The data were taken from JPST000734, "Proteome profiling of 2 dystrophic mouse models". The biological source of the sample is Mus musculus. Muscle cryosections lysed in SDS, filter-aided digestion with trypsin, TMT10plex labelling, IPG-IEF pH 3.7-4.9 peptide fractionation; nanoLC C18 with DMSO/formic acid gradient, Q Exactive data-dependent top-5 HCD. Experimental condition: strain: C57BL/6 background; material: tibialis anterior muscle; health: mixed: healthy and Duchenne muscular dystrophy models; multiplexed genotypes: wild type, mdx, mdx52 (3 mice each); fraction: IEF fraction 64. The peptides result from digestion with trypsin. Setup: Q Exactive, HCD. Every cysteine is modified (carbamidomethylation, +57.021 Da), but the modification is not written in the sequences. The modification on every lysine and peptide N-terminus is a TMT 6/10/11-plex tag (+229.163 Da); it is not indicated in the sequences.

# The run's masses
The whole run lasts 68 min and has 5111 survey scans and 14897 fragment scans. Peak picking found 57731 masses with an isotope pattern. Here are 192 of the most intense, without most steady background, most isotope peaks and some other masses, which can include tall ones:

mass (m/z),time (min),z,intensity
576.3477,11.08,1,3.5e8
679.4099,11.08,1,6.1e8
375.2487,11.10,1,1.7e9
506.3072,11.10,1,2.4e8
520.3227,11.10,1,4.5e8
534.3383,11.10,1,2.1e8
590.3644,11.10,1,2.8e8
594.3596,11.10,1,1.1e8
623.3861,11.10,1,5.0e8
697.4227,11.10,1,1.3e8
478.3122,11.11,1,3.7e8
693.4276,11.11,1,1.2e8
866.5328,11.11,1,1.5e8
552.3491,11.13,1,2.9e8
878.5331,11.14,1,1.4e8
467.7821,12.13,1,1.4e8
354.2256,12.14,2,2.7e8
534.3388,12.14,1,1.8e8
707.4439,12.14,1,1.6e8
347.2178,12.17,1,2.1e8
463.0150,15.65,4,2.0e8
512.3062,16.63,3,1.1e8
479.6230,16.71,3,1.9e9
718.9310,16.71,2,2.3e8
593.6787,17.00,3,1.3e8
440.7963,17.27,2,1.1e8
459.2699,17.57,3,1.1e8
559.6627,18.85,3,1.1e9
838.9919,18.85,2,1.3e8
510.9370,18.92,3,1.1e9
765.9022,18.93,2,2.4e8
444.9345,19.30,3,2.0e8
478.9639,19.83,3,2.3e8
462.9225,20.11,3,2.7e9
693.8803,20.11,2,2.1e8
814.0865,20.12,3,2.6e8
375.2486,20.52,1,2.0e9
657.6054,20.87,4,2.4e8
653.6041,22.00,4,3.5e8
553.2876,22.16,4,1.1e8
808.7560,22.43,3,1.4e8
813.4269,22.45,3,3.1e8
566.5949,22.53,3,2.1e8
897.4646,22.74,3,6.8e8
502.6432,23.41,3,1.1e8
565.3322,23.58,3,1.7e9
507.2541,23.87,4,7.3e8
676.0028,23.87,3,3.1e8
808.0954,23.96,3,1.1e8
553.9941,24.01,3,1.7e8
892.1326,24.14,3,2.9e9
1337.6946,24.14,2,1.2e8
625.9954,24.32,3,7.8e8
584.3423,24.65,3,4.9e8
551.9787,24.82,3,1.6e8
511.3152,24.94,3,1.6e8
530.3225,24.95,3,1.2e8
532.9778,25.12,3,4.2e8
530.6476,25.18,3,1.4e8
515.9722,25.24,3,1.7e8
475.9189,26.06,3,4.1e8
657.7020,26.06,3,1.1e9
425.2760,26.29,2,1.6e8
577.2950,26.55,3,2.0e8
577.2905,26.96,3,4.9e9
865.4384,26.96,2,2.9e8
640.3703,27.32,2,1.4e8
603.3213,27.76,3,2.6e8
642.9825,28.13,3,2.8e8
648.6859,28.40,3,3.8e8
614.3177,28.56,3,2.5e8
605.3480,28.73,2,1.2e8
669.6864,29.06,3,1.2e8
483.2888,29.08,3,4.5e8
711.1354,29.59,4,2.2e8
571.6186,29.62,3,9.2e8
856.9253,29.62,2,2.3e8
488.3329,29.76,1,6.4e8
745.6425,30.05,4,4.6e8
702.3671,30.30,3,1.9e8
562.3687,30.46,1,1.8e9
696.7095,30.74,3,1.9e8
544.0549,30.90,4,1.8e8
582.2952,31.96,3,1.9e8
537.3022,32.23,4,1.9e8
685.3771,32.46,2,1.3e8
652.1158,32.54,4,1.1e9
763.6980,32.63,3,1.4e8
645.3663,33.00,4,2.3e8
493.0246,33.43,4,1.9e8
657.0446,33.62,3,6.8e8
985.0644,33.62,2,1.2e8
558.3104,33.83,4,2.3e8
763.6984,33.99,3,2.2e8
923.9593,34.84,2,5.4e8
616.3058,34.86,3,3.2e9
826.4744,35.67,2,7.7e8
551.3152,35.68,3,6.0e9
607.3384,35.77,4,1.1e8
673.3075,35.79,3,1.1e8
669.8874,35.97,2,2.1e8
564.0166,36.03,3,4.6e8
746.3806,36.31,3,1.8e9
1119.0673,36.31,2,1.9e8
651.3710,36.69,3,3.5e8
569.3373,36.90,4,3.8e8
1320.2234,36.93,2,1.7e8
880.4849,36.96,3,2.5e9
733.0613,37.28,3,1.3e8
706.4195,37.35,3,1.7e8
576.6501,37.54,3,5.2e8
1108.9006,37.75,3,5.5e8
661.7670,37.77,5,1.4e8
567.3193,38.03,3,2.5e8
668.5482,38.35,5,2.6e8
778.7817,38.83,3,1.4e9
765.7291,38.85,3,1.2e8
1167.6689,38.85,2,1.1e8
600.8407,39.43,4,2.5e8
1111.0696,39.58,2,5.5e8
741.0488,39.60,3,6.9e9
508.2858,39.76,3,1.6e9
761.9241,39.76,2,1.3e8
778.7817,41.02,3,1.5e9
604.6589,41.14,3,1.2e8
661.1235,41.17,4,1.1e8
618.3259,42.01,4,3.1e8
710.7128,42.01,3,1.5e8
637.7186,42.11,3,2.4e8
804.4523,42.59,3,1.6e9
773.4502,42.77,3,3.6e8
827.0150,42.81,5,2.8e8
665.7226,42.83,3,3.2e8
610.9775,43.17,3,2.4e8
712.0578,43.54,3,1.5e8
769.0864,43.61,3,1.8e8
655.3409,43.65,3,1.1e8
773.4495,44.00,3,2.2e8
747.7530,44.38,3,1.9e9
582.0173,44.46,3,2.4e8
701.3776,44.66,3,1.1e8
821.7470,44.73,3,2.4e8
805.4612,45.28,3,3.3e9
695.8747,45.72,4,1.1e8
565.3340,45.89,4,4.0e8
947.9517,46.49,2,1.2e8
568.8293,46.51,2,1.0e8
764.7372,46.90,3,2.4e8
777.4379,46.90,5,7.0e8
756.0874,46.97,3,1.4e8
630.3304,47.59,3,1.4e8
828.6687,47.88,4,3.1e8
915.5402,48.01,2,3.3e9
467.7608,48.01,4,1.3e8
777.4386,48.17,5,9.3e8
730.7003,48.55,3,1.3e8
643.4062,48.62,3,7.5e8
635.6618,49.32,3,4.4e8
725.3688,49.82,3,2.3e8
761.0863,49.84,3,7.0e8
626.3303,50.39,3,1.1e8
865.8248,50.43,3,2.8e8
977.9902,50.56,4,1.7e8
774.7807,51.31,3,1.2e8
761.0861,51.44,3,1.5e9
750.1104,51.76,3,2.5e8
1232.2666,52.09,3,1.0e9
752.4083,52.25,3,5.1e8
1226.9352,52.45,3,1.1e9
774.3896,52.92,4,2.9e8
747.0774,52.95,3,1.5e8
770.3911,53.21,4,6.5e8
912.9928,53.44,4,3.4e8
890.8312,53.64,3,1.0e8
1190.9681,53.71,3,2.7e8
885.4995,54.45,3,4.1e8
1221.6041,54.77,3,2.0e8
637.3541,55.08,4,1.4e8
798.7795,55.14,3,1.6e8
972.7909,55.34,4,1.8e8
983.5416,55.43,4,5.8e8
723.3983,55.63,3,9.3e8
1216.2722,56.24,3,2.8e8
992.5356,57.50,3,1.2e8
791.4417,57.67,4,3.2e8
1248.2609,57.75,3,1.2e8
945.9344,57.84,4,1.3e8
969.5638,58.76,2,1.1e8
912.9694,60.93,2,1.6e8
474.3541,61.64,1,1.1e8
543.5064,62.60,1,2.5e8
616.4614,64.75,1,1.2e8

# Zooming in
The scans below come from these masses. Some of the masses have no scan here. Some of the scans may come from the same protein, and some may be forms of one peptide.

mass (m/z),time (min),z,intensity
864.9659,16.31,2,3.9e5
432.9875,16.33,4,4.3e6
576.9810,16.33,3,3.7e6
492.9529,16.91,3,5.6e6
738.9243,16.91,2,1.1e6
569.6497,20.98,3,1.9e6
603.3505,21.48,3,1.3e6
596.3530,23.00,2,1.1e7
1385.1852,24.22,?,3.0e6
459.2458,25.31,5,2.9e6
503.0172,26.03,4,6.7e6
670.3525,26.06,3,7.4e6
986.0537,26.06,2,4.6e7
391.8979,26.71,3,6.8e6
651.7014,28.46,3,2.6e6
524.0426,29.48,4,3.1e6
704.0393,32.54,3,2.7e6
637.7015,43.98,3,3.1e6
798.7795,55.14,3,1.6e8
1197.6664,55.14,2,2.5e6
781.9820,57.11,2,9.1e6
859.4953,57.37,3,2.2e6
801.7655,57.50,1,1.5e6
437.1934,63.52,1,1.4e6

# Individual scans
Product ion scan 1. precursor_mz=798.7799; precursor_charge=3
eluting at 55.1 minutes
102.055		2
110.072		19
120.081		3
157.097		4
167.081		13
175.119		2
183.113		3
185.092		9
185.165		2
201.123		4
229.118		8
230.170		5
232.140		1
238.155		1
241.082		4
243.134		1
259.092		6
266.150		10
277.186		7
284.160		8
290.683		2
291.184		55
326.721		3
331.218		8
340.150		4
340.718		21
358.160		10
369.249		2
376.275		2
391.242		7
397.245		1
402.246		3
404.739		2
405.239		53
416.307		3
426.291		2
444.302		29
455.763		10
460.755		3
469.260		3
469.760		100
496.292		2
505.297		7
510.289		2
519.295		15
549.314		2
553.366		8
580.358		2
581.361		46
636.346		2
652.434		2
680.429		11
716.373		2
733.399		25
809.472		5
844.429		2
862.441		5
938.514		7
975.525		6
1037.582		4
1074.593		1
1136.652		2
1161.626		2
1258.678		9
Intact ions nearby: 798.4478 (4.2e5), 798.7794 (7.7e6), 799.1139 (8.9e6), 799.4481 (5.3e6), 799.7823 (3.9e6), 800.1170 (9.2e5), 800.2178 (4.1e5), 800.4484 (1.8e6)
Top hit: TLHVEEVVPSVIEPSFGLGR [0.99]
Peak labels:
102.055		2 Imm-E
110.072		19 Imm-H
120.081		3 Imm-F
157.097		4 internal PS-28
167.081		13 internal PS-18
175.119		2 y1
183.113		3 unknown
185.092		9 internal PS
185.165		2 unknown
201.123		4 internal VE-28
229.118		8 internal VE
230.170		5 tag ion
232.140		1 y2
238.155		1 unknown
241.082		4 internal EE-18
243.134		1 internal IE
259.092		6 internal EE
266.150		10 internal VPS-18
277.186		7 unknown
284.160		8 internal VPS
290.683		2 unknown
291.184		55 b3(2+)
326.721		3 unknown
331.218		8 b1
340.150		4 internal VEE-18
340.718		21 b4(2+)
358.160		10 internal VEE
369.249		2 unknown
376.275		2 unknown
391.242		7 unknown
397.245		1 internal PSVI
402.246		3 y4
404.739		2 unknown
405.239		53 b5(2+)
416.307		3 a2
426.291		2 b2-18
444.302		29 b2
455.763		10 unknown
460.755		3 b6-18(2+)
469.260		3 unknown
469.760		100 b6(2+)
496.292		2 unknown
505.297		7 unknown
510.289		2 b7-18(2+)
519.295		15 b7(2+)
549.314		2 y5
553.366		8 a3
580.358		2 unknown
581.361		46 b3
636.346		2 y6
652.434		2 a4
680.429		11 b4
716.373		2 y7-17
733.399		25 y7
809.472		5 b5
844.429		2 y8-18
862.441		5 y8
938.514		7 b6
975.525		6 y9
1037.582		4 b7
1074.593		1 y10
1136.652		2 b8
1161.626		2 y11
1258.678		9 y12

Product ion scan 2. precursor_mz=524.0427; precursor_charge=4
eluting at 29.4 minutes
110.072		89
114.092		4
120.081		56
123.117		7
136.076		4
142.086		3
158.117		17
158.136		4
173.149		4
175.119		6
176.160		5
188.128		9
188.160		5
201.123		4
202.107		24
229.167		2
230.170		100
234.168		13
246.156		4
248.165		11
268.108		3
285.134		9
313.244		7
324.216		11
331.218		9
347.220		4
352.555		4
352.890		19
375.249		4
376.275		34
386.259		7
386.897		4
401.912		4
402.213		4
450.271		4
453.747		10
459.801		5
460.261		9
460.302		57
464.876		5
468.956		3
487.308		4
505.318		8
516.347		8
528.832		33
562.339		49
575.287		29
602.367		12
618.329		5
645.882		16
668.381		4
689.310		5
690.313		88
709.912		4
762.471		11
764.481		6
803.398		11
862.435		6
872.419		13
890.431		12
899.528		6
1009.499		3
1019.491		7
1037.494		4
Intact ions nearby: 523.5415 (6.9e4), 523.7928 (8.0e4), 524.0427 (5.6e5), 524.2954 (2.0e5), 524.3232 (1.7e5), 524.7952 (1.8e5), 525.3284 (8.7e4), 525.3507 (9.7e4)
Top hit: TEDDLSFHKGEK [0.99]
Peak labels:
110.072		89 Imm-H
114.092		4 unknown
120.081		56 Imm-F
123.117		7 unknown
136.076		4 unknown
142.086		3 unknown
158.117		17 unknown
158.136		4 unknown
173.149		4 unknown
175.119		6 unknown
176.160		5 unknown
188.128		9 unknown
188.160		5 unknown
201.123		4 internal LS
202.107		24 unknown
229.167		2 unknown
230.170		100 tag ion
234.168		13 unknown
246.156		4 unknown
248.165		11 unknown
268.108		3 unknown
285.134		9 internal FH
313.244		7 unknown
324.216		11 unknown
331.218		9 b1
347.220		4 unknown
352.555		4 unknown
352.890		19 y5(3+)
375.249		4 unknown
376.275		34 y1
386.259		7 unknown
386.897		4 unknown
401.912		4 y6(3+)
402.213		4 unknown
450.271		4 unknown
453.747		10 unknown
459.801		5 unknown
460.261		9 b2
460.302		57 y4(2+)
464.876		5 unknown
468.956		3 unknown
487.308		4 y2-18
505.318		8 y2
516.347		8 unknown
528.832		33 y5(2+)
562.339		49 y3
575.287		29 b3
602.367		12 y6(2+)
618.329		5 unknown
645.882		16 y7(2+)
668.381		4 unknown
689.310		5 unknown
690.313		88 b4
709.912		4 unknown
762.471		11 unknown
764.481		6 unknown
803.398		11 b5
862.435		6 a6
872.419		13 b6-18
890.431		12 b6
899.528		6 unknown
1009.499		3 a7
1019.491		7 b7-18
1037.494		4 b7

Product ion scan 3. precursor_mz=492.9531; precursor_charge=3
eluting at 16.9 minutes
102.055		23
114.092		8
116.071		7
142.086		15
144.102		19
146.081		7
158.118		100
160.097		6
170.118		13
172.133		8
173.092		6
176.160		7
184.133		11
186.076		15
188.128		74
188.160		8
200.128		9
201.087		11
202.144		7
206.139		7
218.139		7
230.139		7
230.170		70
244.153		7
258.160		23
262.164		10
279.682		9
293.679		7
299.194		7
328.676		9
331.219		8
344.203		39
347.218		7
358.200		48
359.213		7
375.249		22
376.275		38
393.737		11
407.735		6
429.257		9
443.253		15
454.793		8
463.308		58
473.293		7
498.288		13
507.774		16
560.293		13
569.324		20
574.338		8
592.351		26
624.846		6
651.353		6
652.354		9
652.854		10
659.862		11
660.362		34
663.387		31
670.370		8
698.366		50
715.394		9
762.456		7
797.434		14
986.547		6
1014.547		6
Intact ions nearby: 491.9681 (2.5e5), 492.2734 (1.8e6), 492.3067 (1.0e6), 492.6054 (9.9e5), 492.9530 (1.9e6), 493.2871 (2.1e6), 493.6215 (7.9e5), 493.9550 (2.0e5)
Top hit: ERAEVAESK [0.99]
Peak labels:
102.055		23 Imm-E
114.092		8 unknown
116.071		7 unknown
142.086		15 unknown
144.102		19 unknown
146.081		7 unknown
158.118		100 unknown
160.097		6 unknown
170.118		13 unknown
172.133		8 unknown
173.092		6 unknown
176.160		7 unknown
184.133		11 unknown
186.076		15 unknown
188.128		74 unknown
188.160		8 unknown
200.128		9 unknown
201.087		11 unknown
202.144		7 unknown
206.139		7 unknown
218.139		7 unknown
230.139		7 unknown
230.170		70 tag ion
244.153		7 unknown
258.160		23 b2(2+)
262.164		10 unknown
279.682		9 unknown
293.679		7 b3(2+)
299.194		7 unknown
328.676		9 unknown
331.219		8 a1
344.203		39 unknown
347.218		7 unknown
358.200		48 b4(2+)
359.213		7 b1
375.249		22 unknown
376.275		38 y1
393.737		11 unknown
407.735		6 b5(2+)
429.257		9 unknown
443.253		15 b6(2+)
454.793		8 unknown
463.308		58 y2
473.293		7 unknown
498.288		13 b2-17
507.774		16 b7(2+)
560.293		13 unknown
569.324		20 b3-17
574.338		8 y3-18
592.351		26 y3
624.846		6 unknown
651.353		6 unknown
652.354		9 unknown
652.854		10 unknown
659.862		11 unknown
660.362		34 unknown
663.387		31 y4
670.370		8 unknown
698.366		50 b4-17
715.394		9 b4
762.456		7 y5
797.434		14 b5-17
986.547		6 a7
1014.547		6 b7

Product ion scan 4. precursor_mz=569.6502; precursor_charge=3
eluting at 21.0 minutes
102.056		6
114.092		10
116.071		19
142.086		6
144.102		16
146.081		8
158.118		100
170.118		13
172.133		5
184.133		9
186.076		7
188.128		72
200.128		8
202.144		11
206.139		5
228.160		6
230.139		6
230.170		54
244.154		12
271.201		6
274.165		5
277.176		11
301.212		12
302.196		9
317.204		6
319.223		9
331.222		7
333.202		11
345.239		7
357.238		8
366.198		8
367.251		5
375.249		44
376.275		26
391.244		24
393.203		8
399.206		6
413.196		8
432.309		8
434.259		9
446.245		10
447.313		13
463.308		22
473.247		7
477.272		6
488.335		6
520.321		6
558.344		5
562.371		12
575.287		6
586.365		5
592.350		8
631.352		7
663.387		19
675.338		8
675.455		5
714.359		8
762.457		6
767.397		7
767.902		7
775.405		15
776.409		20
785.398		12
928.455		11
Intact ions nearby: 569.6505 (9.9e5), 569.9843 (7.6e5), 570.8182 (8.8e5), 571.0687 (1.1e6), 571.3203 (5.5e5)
Relative to scan 3, this peptide measures about 230.09 Da heavier. Shared peaks include that scan's y1, y2, y3, y4 and y5. Shifted by that mass, divided by the ion's charge: scan 3's b4(2+) to 473.247 (b6(2+) here).
Top hit: SEERAE[Methyl]VAESK [0.90]
Peak labels:
102.056		6 Imm-E
114.092		10 unknown
116.071		19 unknown
142.086		6 unknown
144.102		16 unknown
146.081		8 unknown
158.118		100 unknown
170.118		13 unknown
172.133		5 unknown
184.133		9 unknown
186.076		7 unknown
188.128		72 unknown
200.128		8 unknown
202.144		11 unknown
206.139		5 unknown
228.160		6 unknown
230.139		6 unknown
230.170		54 tag ion
244.154		12 unknown
271.201		6 unknown
274.165		5 unknown
277.176		11 unknown
301.212		12 unknown
302.196		9 unknown
317.204		6 b1
319.223		9 unknown
331.222		7 unknown
333.202		11 unknown
345.239		7 unknown
357.238		8 unknown
366.198		8 b4(2+)
367.251		5 unknown
375.249		44 unknown
376.275		26 y1
391.244		24 unknown
393.203		8 b5-17(2+)
399.206		6 unknown
413.196		8 unknown
432.309		8 unknown
434.259		9 unknown
446.245		10 b2
447.313		13 unknown
463.308		22 y2
473.247		7 b6(2+)
477.272		6 unknown
488.335		6 unknown
520.321		6 unknown
558.344		5 unknown
562.371		12 unknown
575.287		6 b3
586.365		5 unknown
592.350		8 y3
631.352		7 y9(2+)
663.387		19 y4
675.338		8 unknown
675.455		5 unknown
714.359		8 b4-17
762.457		6 y5
767.397		7 unknown
767.902		7 unknown
775.405		15 unknown
776.409		20 unknown
785.398		12 b5-17
928.455		11 b6-17

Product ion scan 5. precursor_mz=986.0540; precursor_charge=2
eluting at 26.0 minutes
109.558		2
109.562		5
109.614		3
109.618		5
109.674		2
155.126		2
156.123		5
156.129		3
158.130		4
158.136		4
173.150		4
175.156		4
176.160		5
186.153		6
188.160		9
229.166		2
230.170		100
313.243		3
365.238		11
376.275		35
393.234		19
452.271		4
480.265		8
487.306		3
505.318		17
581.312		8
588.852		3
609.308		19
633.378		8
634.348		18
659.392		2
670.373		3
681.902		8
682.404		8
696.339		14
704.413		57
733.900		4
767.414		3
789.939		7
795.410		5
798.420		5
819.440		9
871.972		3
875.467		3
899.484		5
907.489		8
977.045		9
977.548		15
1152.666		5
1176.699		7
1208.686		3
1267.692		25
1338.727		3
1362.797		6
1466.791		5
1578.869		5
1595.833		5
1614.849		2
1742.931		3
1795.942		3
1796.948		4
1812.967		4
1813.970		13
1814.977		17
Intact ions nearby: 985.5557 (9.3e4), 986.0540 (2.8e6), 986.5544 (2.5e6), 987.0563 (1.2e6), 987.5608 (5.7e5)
Top hit: YSESVKDAQEK [0.99]
Peak labels:
109.558		2 unknown
109.562		5 unknown
109.614		3 unknown
109.618		5 unknown
109.674		2 unknown
155.126		2 unknown
156.123		5 unknown
156.129		3 unknown
158.130		4 unknown
158.136		4 unknown
173.150		4 unknown
175.156		4 unknown
176.160		5 unknown
186.153		6 unknown
188.160		9 unknown
229.166		2 unknown
230.170		100 tag ion
313.243		3 unknown
365.238		11 a1
376.275		35 y1
393.234		19 b1
452.271		4 a2
480.265		8 b2
487.306		3 y2-18
505.318		17 y2
581.312		8 a3
588.852		3 y6(2+)
609.308		19 b3
633.378		8 y3
634.348		18 b7(2+)
659.392		2 internal SVKD
670.373		3 unknown
681.902		8 y8(2+)
682.404		8 y8(2+) M+1
696.339		14 b4
704.413		57 y4
733.900		4 b9(2+)
767.414		3 a5
789.939		7 y10(2+)
795.410		5 b5
798.420		5 b10(2+)
819.440		9 y5
871.972		3 unknown
875.467		3 unknown
899.484		5 unknown
907.489		8 unknown
977.045		9 p-18(2+)
977.548		15 p-17(2+)
1152.666		5 b6
1176.699		7 y6
1208.686		3 unknown
1267.692		25 b7
1338.727		3 b8
1362.797		6 y8
1466.791		5 b9
1578.869		5 y10
1595.833		5 b10
1614.849		2 unknown
1742.931		3 unknown
1795.942		3 unknown
1796.948		4 unknown
1812.967		4 unknown
1813.970		13 unknown
1814.977		17 unknown

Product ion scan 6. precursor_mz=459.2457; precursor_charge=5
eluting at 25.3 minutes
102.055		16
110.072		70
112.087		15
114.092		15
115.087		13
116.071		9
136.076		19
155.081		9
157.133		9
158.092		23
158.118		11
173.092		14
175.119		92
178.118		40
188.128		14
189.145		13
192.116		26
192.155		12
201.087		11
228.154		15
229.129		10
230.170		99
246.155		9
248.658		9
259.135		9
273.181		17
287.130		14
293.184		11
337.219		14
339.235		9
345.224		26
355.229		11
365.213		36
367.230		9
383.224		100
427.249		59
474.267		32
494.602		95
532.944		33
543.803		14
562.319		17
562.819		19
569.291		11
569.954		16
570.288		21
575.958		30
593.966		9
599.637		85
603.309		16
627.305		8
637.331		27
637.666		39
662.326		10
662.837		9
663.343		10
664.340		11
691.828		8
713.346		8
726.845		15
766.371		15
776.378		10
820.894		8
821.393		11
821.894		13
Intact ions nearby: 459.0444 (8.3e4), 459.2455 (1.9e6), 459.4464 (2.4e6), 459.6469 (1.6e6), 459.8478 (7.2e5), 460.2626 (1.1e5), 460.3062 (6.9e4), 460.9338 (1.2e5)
Top hit: H[Oxidation]IAEDSDRKYEEVAR [0.90]
Peak labels:
102.055		16 Imm-E
110.072		70 Imm-H
112.087		15 Imm-R-17
114.092		15 unknown
115.087		13 unknown
116.071		9 unknown
136.076		19 Imm-Y
155.081		9 unknown
157.133		9 unknown
158.092		23 y1-17
158.118		11 unknown
173.092		14 internal AE-28
175.119		92 y1
178.118		40 unknown
188.128		14 unknown
189.145		13 unknown
192.116		26 b1(2+)
192.155		12 unknown
201.087		11 internal AE
228.154		15 unknown
229.129		10 y2-17
230.170		99 tag ion
246.155		9 y2
248.658		9 b2(2+)
259.135		9 unknown
273.181		17 unknown
287.130		14 unknown
293.184		11 unknown
337.219		14 unknown
339.235		9 unknown
345.224		26 y3
355.229		11 a1
365.213		36 unknown
367.230		9 unknown
383.224		100 b1
427.249		59 y8(3+)
474.267		32 y4
494.602		95 y10(3+)
532.944		33 y11(3+)
543.803		14 unknown
562.319		17 y7(2+)
562.819		19 y7(2+) M+1
569.291		11 unknown
569.954		16 unknown
570.288		21 unknown
575.958		30 y12(3+)
593.966		9 unknown
599.637		85 y13(3+)
603.309		16 y5
627.305		8 unknown
637.331		27 y14(3+)
637.666		39 y14(3+) M+1
662.326		10 unknown
662.837		9 unknown
663.343		10 unknown
664.340		11 unknown
691.828		8 unknown
713.346		8 unknown
726.845		15 unknown
766.371		15 y6
776.378		10 unknown
820.894		8 unknown
821.393		11 unknown
821.894		13 unknown

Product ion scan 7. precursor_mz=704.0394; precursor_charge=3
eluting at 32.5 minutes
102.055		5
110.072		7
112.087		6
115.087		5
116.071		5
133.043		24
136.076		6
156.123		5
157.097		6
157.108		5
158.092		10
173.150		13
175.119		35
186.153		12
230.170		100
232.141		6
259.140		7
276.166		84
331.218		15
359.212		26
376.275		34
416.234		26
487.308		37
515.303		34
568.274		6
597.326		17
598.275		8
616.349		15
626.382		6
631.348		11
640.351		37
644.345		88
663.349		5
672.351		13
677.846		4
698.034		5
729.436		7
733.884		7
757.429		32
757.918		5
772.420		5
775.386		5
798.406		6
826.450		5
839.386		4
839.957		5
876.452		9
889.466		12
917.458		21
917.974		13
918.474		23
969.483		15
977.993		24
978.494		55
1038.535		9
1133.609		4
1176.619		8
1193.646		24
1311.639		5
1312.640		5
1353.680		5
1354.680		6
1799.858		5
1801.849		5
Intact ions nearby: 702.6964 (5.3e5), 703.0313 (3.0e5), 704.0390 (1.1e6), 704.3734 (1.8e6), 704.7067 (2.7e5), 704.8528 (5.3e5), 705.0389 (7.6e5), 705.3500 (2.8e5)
Top hit: EGVELCPGNKYETR [0.99]
Peak labels:
102.055		5 Imm-E
110.072		7 unknown
112.087		6 Imm-R-17
115.087		5 unknown
116.071		5 unknown
133.043		24 Imm-C(cam)
136.076		6 Imm-Y
156.123		5 unknown
157.097		6 internal GV
157.108		5 y1-18
158.092		10 y1-17
173.150		13 unknown
175.119		35 y1
186.153		12 unknown
230.170		100 tag ion
232.141		6 unknown
259.140		7 y2-17
276.166		84 y2
331.218		15 a1
359.212		26 b1
376.275		34 unknown
416.234		26 b2
487.308		37 a3
515.303		34 b3
568.274		6 y4
597.326		17 y8(2+)
598.275		8 unknown
616.349		15 a4
626.382		6 internal PGNK
631.348		11 unknown
640.351		37 unknown
644.345		88 b4
663.349		5 unknown
672.351		13 unknown
677.846		4 unknown
698.034		5 p-18(3+)
729.436		7 a5
733.884		7 y10(2+)
757.429		32 b5
757.918		5 unknown
772.420		5 unknown
775.386		5 unknown
798.406		6 y11(2+)
826.450		5 unknown
839.386		4 unknown
839.957		5 unknown
876.452		9 y13(2+)
889.466		12 a6
917.458		21 b6
917.974		13 b12(2+)
918.474		23 b12(2+) M+1
969.483		15 unknown
977.993		24 unknown
978.494		55 unknown
1038.535		9 unknown
1133.609		4 unknown
1176.619		8 y8-17
1193.646		24 y8
1311.639		5 unknown
1312.640		5 unknown
1353.680		5 y9
1354.680		6 y9 M+1
1799.858		5 unknown
1801.849		5 unknown

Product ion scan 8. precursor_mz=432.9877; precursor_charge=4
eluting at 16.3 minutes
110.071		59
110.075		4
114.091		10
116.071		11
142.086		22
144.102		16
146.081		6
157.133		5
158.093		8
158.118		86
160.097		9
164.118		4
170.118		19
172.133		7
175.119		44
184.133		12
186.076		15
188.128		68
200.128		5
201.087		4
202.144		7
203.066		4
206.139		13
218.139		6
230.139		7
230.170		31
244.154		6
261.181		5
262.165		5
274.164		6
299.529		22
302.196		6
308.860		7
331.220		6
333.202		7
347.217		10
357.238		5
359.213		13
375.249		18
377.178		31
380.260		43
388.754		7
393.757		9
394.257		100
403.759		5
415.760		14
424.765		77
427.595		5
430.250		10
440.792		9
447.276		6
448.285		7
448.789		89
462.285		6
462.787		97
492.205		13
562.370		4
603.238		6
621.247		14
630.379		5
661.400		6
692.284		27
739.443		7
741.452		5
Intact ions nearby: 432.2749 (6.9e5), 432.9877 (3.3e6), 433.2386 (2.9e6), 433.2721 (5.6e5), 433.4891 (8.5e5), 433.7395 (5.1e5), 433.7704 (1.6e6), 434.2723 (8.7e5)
Top hit: EAKHIAEDSDR [0.99]
Peak labels:
110.071		59 Imm-H
110.075		4 unknown
114.091		10 unknown
116.071		11 unknown
142.086		22 unknown
144.102		16 unknown
146.081		6 unknown
157.133		5 unknown
158.093		8 y1-17
158.118		86 unknown
160.097		9 unknown
164.118		4 unknown
170.118		19 unknown
172.133		7 unknown
175.119		44 y1
184.133		12 unknown
186.076		15 unknown
188.128		68 unknown
200.128		5 unknown
201.087		4 unknown
202.144		7 unknown
203.066		4 unknown
206.139		13 unknown
218.139		6 unknown
230.139		7 unknown
230.170		31 tag ion
244.154		6 unknown
261.181		5 unknown
262.165		5 unknown
274.164		6 unknown
299.529		22 unknown
302.196		6 unknown
308.860		7 b4(3+)
331.220		6 a1
333.202		7 unknown
347.217		10 unknown
357.238		5 unknown
359.213		13 b1
375.249		18 unknown
377.178		31 y3
380.260		43 unknown
388.754		7 unknown
393.757		9 unknown
394.257		100 b3(2+)
403.759		5 unknown
415.760		14 unknown
424.765		77 unknown
427.595		5 unknown
430.250		10 b2
440.792		9 unknown
447.276		6 unknown
448.285		7 unknown
448.789		89 unknown
462.285		6 unknown
462.787		97 b4(2+)
492.205		13 y4
562.370		4 unknown
603.238		6 y5-18
621.247		14 y5
630.379		5 unknown
661.400		6 unknown
692.284		27 y6
739.443		7 unknown
741.452		5 unknown

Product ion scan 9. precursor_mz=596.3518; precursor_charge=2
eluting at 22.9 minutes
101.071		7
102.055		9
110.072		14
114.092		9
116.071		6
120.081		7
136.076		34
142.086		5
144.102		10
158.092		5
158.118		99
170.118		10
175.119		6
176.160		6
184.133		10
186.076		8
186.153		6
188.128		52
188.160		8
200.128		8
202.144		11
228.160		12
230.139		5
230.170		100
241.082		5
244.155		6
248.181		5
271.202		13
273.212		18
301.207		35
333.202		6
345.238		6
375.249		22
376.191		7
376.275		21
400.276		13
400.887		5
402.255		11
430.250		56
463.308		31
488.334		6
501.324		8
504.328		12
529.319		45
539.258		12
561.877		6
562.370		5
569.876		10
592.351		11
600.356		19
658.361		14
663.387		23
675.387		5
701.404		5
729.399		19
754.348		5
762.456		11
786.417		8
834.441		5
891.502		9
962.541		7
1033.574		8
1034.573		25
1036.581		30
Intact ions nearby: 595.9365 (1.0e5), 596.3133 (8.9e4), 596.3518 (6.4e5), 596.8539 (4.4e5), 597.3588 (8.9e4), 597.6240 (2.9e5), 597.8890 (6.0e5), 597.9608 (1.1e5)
Relative to scan 3, the neutral mass is about 285.15 Da lighter. The peaks in common include that scan's y1, y2, y3, y4 and y5. Moved by the same mass: that scan's b4 to 430.250 (b2 here), b7 to 729.399 (b5 here).
Top hit: AEVAESK [0.99]
Peak labels:
101.071		7 unknown
102.055		9 Imm-E
110.072		14 unknown
114.092		9 unknown
116.071		6 unknown
120.081		7 unknown
136.076		34 unknown
142.086		5 unknown
144.102		10 unknown
158.092		5 unknown
158.118		99 unknown
170.118		10 unknown
175.119		6 unknown
176.160		6 unknown
184.133		10 unknown
186.076		8 unknown
186.153		6 unknown
188.128		52 unknown
188.160		8 unknown
200.128		8 unknown
202.144		11 unknown
228.160		12 unknown
230.139		5 unknown
230.170		100 tag ion
241.082		5 unknown
244.155		6 unknown
248.181		5 unknown
271.202		13 unknown
273.212		18 a1
301.207		35 b1
333.202		6 unknown
345.238		6 unknown
375.249		22 unknown
376.191		7 unknown
376.275		21 y1
400.276		13 unknown
400.887		5 unknown
402.255		11 a2
430.250		56 b2
463.308		31 y2
488.334		6 unknown
501.324		8 a3
504.328		12 unknown
529.319		45 b3
539.258		12 unknown
561.877		6 unknown
562.370		5 unknown
569.876		10 unknown
592.351		11 y3
600.356		19 b4
658.361		14 unknown
663.387		23 y4
675.387		5 unknown
701.404		5 a5
729.399		19 b5
754.348		5 unknown
762.456		11 y5
786.417		8 unknown
834.441		5 unknown
891.502		9 y6
962.541		7 unknown
1033.574		8 unknown
1034.573		25 unknown
1036.581		30 unknown

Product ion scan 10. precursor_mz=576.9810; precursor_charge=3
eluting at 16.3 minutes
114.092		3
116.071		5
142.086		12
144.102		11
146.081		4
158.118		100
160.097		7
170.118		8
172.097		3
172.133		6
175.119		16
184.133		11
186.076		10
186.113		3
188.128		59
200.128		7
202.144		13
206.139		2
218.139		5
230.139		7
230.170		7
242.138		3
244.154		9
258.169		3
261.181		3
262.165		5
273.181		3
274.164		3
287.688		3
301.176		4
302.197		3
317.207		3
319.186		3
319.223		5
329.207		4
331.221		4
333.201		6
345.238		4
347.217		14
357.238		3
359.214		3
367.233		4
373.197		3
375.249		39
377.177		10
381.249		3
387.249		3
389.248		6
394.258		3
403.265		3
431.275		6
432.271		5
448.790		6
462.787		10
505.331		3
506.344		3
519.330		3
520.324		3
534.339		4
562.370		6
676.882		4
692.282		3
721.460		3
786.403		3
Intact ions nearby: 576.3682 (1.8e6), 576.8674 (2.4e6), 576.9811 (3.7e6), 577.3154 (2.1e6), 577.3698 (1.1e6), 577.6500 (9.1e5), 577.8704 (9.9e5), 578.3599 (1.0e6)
Same neutral mass as scan 8, in a different charge state and at about the same time. Shared peaks include that scan's b1, b3(2+), b4(2+), y1, y3 and y6.
Top hit: EAKHIAEDSDR [0.90]
Peak labels:
114.092		3 unknown
116.071		5 unknown
142.086		12 unknown
144.102		11 unknown
146.081		4 unknown
158.118		100 unknown
160.097		7 unknown
170.118		8 unknown
172.097		3 unknown
172.133		6 unknown
175.119		16 y1
184.133		11 unknown
186.076		10 unknown
186.113		3 unknown
188.128		59 unknown
200.128		7 unknown
202.144		13 unknown
206.139		2 unknown
218.139		5 unknown
230.139		7 unknown
230.170		7 tag ion
242.138		3 unknown
244.154		9 unknown
258.169		3 unknown
261.181		3 unknown
262.165		5 unknown
273.181		3 unknown
274.164		3 unknown
287.688		3 unknown
301.176		4 unknown
302.197		3 unknown
317.207		3 unknown
319.186		3 unknown
319.223		5 unknown
329.207		4 unknown
331.221		4 a1
333.201		6 unknown
345.238		4 unknown
347.217		14 unknown
357.238		3 unknown
359.214		3 b1
367.233		4 unknown
373.197		3 unknown
375.249		39 unknown
377.177		10 y3
381.249		3 unknown
387.249		3 unknown
389.248		6 unknown
394.258		3 b3(2+)
403.265		3 unknown
431.275		6 unknown
432.271		5 unknown
448.790		6 unknown
462.787		10 b4(2+)
505.331		3 unknown
506.344		3 unknown
519.330		3 b5(2+)
520.324		3 unknown
534.339		4 unknown
562.370		6 unknown
676.882		4 b8(2+)
692.282		3 y6
721.460		3 unknown
786.403		3 unknown

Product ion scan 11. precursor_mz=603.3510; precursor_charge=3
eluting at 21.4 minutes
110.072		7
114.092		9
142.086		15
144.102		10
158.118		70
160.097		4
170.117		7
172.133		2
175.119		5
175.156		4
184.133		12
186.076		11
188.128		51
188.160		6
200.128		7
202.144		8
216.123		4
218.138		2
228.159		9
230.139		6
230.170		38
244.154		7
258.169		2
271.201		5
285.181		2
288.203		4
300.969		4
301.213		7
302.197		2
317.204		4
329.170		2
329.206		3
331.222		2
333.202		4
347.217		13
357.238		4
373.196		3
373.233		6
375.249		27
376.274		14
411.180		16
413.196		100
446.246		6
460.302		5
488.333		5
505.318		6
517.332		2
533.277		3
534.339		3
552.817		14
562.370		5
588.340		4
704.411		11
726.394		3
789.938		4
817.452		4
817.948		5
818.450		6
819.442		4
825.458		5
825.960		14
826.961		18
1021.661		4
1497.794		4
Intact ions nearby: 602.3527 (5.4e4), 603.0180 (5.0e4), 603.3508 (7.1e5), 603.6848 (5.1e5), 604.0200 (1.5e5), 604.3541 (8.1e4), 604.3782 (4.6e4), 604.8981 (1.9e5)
Relative to scan 5, this peptide measures about 163.06 Da lighter. The peaks in common include that scan's y1, y2, y4 and y5. Moved by the same mass, divided by the ion's charge: scan 5's b2 to 317.204 (b1 here), b3 to 446.246 (b2 here), b4 to 533.277 (b3 here), b7(2+) to 552.817 (b6(2+) here).
Top hit: SESVKDAQEK [0.90]
Peak labels:
110.072		7 unknown
114.092		9 unknown
142.086		15 unknown
144.102		10 unknown
158.118		70 unknown
160.097		4 unknown
170.117		7 unknown
172.133		2 unknown
175.119		5 unknown
175.156		4 unknown
184.133		12 unknown
186.076		11 unknown
188.128		51 unknown
188.160		6 unknown
200.128		7 unknown
202.144		8 unknown
216.123		4 unknown
218.138		2 unknown
228.159		9 unknown
230.139		6 unknown
230.170		38 tag ion
244.154		7 y2-18(2+)
258.169		2 unknown
271.201		5 unknown
285.181		2 unknown
288.203		4 unknown
300.969		4 unknown
301.213		7 unknown
302.197		2 unknown
317.204		4 b1
329.170		2 unknown
329.206		3 unknown
331.222		2 unknown
333.202		4 unknown
347.217		13 unknown
357.238		4 unknown
373.196		3 unknown
373.233		6 unknown
375.249		27 unknown
376.274		14 y1
411.180		16 unknown
413.196		100 unknown
446.246		6 b2
460.302		5 unknown
488.333		5 unknown
505.318		6 y2
517.332		2 unknown
533.277		3 b3
534.339		3 unknown
552.817		14 b6(2+)
562.370		5 unknown
588.340		4 b7(2+)
704.411		11 y4
726.394		3 unknown
789.938		4 unknown
817.452		4 unknown
817.948		5 unknown
818.450		6 unknown
819.442		4 y5
825.458		5 unknown
825.960		14 unknown
826.961		18 unknown
1021.661		4 unknown
1497.794		4 unknown

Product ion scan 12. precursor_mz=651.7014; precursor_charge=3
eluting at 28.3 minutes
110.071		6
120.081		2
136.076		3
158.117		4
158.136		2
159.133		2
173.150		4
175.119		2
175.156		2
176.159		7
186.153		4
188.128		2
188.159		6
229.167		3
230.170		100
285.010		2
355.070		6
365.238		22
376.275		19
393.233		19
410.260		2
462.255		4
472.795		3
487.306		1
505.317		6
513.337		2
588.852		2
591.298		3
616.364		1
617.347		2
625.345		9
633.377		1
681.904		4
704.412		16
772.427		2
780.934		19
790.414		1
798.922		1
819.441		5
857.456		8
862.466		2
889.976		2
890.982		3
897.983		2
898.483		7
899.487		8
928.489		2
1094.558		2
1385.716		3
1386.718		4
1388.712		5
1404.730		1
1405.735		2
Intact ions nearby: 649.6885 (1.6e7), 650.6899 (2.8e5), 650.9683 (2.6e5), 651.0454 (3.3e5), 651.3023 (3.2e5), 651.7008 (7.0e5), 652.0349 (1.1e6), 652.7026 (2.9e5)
Relative to scan 5, the neutral mass is about 18.01 Da lighter. Recurring here: scan 5's b1, y1, y2, y3, y4, y5, y6(2+) and y8(2+). Moved by the same mass, divided by the ion's charge: scan 5's b2 to 462.255, b3 to 591.298, b7(2+) to 625.345, y10(2+) to 780.934.
Top hit: YS[Dehydrated]ESVKDAQEK [0.75]; YSE[Dehydrated]SVKDAQEK [0.15]; none of these [0.10]
Peak labels for the leading candidate:
110.071		6 unknown
120.081		2 unknown
136.076		3 Imm-Y
158.117		4 unknown
158.136		2 unknown
159.133		2 unknown
173.150		4 unknown
175.119		2 unknown
175.156		2 unknown
176.159		7 unknown
186.153		4 unknown
188.128		2 unknown
188.159		6 unknown
229.167		3 unknown
230.170		100 tag ion
285.010		2 unknown
355.070		6 unknown
365.238		22 a1
376.275		19 y1
393.233		19 b1
410.260		2 unknown
462.255		4 b2
472.795		3 unknown
487.306		1 y2-18
505.317		6 y2
513.337		2 unknown
588.852		2 y6(2+)
591.298		3 b3
616.364		1 unknown
617.347		2 unknown
625.345		9 b7(2+)
633.377		1 y3
681.904		4 y8(2+)
704.412		16 y4
772.427		2 y10-17(2+)
780.934		19 y10(2+)
790.414		1 unknown
798.922		1 unknown
819.441		5 y5
857.456		8 unknown
862.466		2 unknown
889.976		2 unknown
890.982		3 unknown
897.983		2 unknown
898.483		7 unknown
899.487		8 unknown
928.489		2 unknown
1094.558		2 unknown
1385.716		3 unknown
1386.718		4 unknown
1388.712		5 unknown
1404.730		1 unknown
1405.735		2 unknown

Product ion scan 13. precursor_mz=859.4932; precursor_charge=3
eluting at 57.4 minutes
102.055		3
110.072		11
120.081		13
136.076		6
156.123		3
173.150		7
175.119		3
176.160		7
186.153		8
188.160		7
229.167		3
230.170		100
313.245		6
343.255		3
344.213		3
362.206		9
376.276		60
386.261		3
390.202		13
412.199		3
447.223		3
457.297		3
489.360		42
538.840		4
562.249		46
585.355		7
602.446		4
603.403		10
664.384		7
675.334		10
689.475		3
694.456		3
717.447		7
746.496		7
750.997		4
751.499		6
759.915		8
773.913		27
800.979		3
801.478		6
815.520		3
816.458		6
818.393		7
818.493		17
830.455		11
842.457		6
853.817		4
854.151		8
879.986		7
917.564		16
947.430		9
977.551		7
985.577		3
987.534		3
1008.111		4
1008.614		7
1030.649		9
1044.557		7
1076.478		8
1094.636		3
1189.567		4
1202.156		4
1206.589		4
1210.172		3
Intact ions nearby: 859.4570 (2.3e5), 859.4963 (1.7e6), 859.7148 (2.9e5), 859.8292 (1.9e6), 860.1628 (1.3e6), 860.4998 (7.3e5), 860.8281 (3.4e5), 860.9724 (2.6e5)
Top hit: CGDLE[Methyl]EELKIVTNNLK [0.90]
Peak labels:
102.055		3 Imm-E
110.072		11 unknown
120.081		13 unknown
136.076		6 unknown
156.123		3 unknown
173.150		7 unknown
175.119		3 unknown
176.160		7 unknown
186.153		8 unknown
188.160		7 unknown
229.167		3 unknown
230.170		100 tag ion
313.245		6 unknown
343.255		3 unknown
344.213		3 unknown
362.206		9 a1
376.276		60 y1
386.261		3 unknown
390.202		13 b1
412.199		3 unknown
447.223		3 b2
457.297		3 unknown
489.360		42 y2
538.840		4 unknown
562.249		46 b3
585.355		7 unknown
602.446		4 unknown
603.403		10 y3
664.384		7 unknown
675.334		10 b4
689.475		3 unknown
694.456		3 y8(2+)
717.447		7 y4
746.496		7 unknown
750.997		4 y9(2+)
751.499		6 y9(2+) M+1
759.915		8 unknown
773.913		27 b9(2+)
800.979		3 unknown
801.478		6 unknown
815.520		3 y10(2+)
816.458		6 unknown
818.393		7 b5
818.493		17 y5
830.455		11 b10(2+)
842.457		6 unknown
853.817		4 p-17(3+)
854.151		8 p-17(3+) M+1
879.986		7 b11(2+)
917.564		16 y6
947.430		9 b6
977.551		7 unknown
985.577		3 unknown
987.534		3 b13(2+)
1008.111		4 y13(2+)
1008.614		7 y13(2+) M+1
1030.649		9 y7
1044.557		7 b14(2+)
1076.478		8 b7
1094.636		3 unknown
1189.567		4 b8
1202.156		4 unknown
1206.589		4 unknown
1210.172		3 unknown

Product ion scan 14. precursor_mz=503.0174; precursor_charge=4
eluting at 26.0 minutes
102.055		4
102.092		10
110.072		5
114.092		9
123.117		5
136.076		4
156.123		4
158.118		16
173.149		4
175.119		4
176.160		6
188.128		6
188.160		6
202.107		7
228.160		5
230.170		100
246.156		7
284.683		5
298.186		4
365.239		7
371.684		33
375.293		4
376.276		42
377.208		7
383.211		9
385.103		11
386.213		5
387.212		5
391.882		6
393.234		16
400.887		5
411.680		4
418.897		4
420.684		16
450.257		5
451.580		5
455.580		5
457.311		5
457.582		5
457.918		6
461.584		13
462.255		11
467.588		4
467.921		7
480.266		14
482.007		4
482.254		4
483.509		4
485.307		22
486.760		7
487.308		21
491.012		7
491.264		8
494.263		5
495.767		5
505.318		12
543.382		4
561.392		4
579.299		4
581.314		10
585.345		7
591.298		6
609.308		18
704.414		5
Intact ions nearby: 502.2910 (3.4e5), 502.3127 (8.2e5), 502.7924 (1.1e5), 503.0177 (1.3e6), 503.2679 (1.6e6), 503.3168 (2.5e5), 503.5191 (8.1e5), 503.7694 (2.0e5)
Compared with scan 5, this peptide measures about 37.95 Da heavier. Recurring here: that scan's b1, b2, b3, y1, y2 and y4.
Top hit: YSESVKDAQEK plus a calcium ion in place of two protons (+37.947 Da), site not determined [0.90]
Peak labels:
102.055		4 Imm-E
102.092		10 unknown
110.072		5 unknown
114.092		9 unknown
123.117		5 unknown
136.076		4 Imm-Y
156.123		4 unknown
158.118		16 unknown
173.149		4 unknown
175.119		4 unknown
176.160		6 unknown
188.128		6 unknown
188.160		6 unknown
202.107		7 unknown
228.160		5 unknown
230.170		100 tag ion
246.156		7 unknown
284.683		5 unknown
298.186		4 unknown
365.239		7 a1
371.684		33 unknown
375.293		4 unknown
376.276		42 y1
377.208		7 unknown
383.211		9 unknown
385.103		11 unknown
386.213		5 unknown
387.212		5 unknown
391.882		6 unknown
393.234		16 b1
400.887		5 unknown
411.680		4 unknown
418.897		4 unknown
420.684		16 y5-17(2+)
450.257		5 unknown
451.580		5 unknown
455.580		5 unknown
457.311		5 unknown
457.582		5 unknown
457.918		6 unknown
461.584		13 unknown
462.255		11 b2-18
467.588		4 y8(3+)
467.921		7 y8(3+) M+1
480.266		14 b2
482.007		4 unknown
482.254		4 unknown
483.509		4 unknown
485.307		22 unknown
486.760		7 unknown
487.308		21 y2-18
491.012		7 unknown
491.264		8 unknown
494.263		5 unknown
495.767		5 unknown
505.318		12 y2
543.382		4 unknown
561.392		4 unknown
579.299		4 unknown
581.314		10 a3
585.345		7 unknown
591.298		6 b3-18
609.308		18 b3
704.414		5 y4

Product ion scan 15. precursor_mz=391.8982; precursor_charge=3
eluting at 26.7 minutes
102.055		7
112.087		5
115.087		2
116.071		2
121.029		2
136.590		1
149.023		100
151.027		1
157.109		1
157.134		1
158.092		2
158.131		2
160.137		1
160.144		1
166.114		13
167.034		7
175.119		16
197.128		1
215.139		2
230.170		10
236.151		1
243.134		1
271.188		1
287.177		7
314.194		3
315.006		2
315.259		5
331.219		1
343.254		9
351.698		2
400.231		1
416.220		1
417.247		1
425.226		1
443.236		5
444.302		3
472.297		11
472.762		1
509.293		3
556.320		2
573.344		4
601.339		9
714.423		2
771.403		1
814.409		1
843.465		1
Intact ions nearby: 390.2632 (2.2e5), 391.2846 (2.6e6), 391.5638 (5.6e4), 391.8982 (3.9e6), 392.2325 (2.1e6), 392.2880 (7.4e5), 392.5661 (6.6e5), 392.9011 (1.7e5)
Top hit: LEELERR [0.50]; IEELERR [0.50]
Peak labels for the leading candidate:
102.055		7 Imm-E
112.087		5 Imm-R-17
115.087		2 unknown
116.071		2 unknown
121.029		2 unknown
136.590		1 unknown
149.023		100 unknown
151.027		1 unknown
157.109		1 y1-18
157.134		1 unknown
158.092		2 y1-17
158.131		2 unknown
160.137		1 unknown
160.144		1 unknown
166.114		13 y2(2+)
167.034		7 unknown
175.119		16 y1
197.128		1 unknown
215.139		2 unknown
230.170		10 tag ion
236.151		1 unknown
243.134		1 unknown
271.188		1 unknown
287.177		7 y4(2+)
314.194		3 y2-17
315.006		2 unknown
315.259		5 a1
331.219		1 y2
343.254		9 b1
351.698		2 y5(2+)
400.231		1 unknown
416.220		1 y6(2+)
417.247		1 unknown
425.226		1 unknown
443.236		5 y3-17
444.302		3 a2
472.297		11 b2
472.762		1 unknown
509.293		3 unknown
556.320		2 y4-17
573.344		4 y4
601.339		9 b3
714.423		2 b4
771.403		1 unknown
814.409		1 y6-17
843.465		1 b5

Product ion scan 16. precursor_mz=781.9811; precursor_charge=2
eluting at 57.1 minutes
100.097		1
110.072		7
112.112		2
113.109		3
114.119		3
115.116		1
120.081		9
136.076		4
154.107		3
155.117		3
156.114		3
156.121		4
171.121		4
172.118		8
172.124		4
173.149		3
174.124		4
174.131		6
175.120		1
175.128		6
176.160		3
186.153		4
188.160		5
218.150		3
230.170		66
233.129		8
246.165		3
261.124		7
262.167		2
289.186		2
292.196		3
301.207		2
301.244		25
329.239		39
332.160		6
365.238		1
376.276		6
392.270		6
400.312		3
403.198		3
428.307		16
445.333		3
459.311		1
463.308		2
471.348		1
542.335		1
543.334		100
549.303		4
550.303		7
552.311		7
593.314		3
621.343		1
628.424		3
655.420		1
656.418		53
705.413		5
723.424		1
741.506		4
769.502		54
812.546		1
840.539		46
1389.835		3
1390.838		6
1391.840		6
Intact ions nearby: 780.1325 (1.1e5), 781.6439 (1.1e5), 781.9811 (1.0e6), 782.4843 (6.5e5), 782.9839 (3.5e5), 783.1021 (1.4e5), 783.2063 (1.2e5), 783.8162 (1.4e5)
Top hit: VVDLLAP[Oxidation]YAK [0.45]; none of these [0.55]
Peak labels:
100.097		1 unknown
110.072		7 unknown
112.112		2 unknown
113.109		3 unknown
114.119		3 unknown
115.116		1 unknown
120.081		9 unknown
136.076		4 Imm-Y
154.107		3 unknown
155.117		3 unknown
156.114		3 unknown
156.121		4 unknown
171.121		4 unknown
172.118		8 unknown
172.124		4 unknown
173.149		3 unknown
174.124		4 unknown
174.131		6 unknown
175.120		1 unknown
175.128		6 unknown
176.160		3 unknown
186.153		4 unknown
188.160		5 unknown
218.150		3 unknown
230.170		66 tag ion
233.129		8 unknown
246.165		3 unknown
261.124		7 unknown
262.167		2 unknown
289.186		2 unknown
292.196		3 unknown
301.207		2 unknown
301.244		25 a1
329.239		39 b1
332.160		6 unknown
365.238		1 unknown
376.276		6 y1
392.270		6 unknown
400.312		3 a2
403.198		3 unknown
428.307		16 b2
445.333		3 unknown
459.311		1 unknown
463.308		2 unknown
471.348		1 unknown
542.335		1 unknown
543.334		100 b3
549.303		4 unknown
550.303		7 unknown
552.311		7 unknown
593.314		3 unknown
621.343		1 unknown
628.424		3 a4
655.420		1 unknown
656.418		53 b4
705.413		5 y4-18
723.424		1 y4
741.506		4 a5
769.502		54 b5
812.546		1 a6
840.539		46 b6
1389.835		3 unknown
1390.838		6 unknown
1391.840		6 unknown

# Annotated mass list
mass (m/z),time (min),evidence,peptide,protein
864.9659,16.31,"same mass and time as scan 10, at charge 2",EAKHIAEDSDR,Tpm2
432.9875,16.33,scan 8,EAKHIAEDSDR,Tpm2
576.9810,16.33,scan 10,EAKHIAEDSDR,Tpm2
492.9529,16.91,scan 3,ERAEVAESK,Tpm2
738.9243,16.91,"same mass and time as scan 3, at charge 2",ERAEVAESK,Tpm2
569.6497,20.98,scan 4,SEERAE[Methyl]VAESK,Tpm2
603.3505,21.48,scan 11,SESVKDAQEK,Tpm2
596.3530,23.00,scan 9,AEVAESK,Tpm2
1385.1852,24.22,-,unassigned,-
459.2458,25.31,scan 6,H[Oxidation]IAEDSDRKYEEVAR,Tpm2
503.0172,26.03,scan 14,YSESVKDAQEK with a calcium ion in place of two protons (+37.947 Da); the site is not settled,Tpm2
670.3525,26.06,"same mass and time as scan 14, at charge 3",YSESVKDAQEK with a calcium ion in place of two protons (+37.947 Da); the site is not settled,Tpm2
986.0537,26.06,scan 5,YSESVKDAQEK,Tpm2
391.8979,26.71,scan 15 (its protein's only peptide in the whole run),LEELERR (I or L uncertain),Smc2 (or a close relative) (rests on one peptide)
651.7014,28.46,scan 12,YS[Dehydrated]ESVKDAQEK (site uncertain),Tpm2
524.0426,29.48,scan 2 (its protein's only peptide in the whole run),TEDDLSFHKGEK,Fyn (rests on one peptide)
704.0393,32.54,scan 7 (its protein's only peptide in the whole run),EGVELCPGNKYETR,Obsl1 (rests on one peptide)
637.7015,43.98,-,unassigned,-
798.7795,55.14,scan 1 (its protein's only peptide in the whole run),TLHVEEVVPSVIEPSFGLGR,Gars1 (rests on one peptide)
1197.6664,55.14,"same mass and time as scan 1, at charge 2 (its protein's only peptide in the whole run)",TLHVEEVVPSVIEPSFGLGR,Gars1 (rests on one peptide)
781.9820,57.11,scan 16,VVDLLAP[Oxidation]YAK (only a guess),"Atp5f1b, if the peptide is right"
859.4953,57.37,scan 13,CGDLE[Methyl]EELKIVTNNLK,Tpm2
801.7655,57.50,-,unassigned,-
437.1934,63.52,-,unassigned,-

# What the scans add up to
- Scans 3, 4, 5, 6, 8, 9, 10, 11, 12, 13 and 14: 8 peptides of Tropomyosin beta chain (Tpm2, P58774). These scans cover residues 60-70, 150-167 and 179-205 of its 284 residues.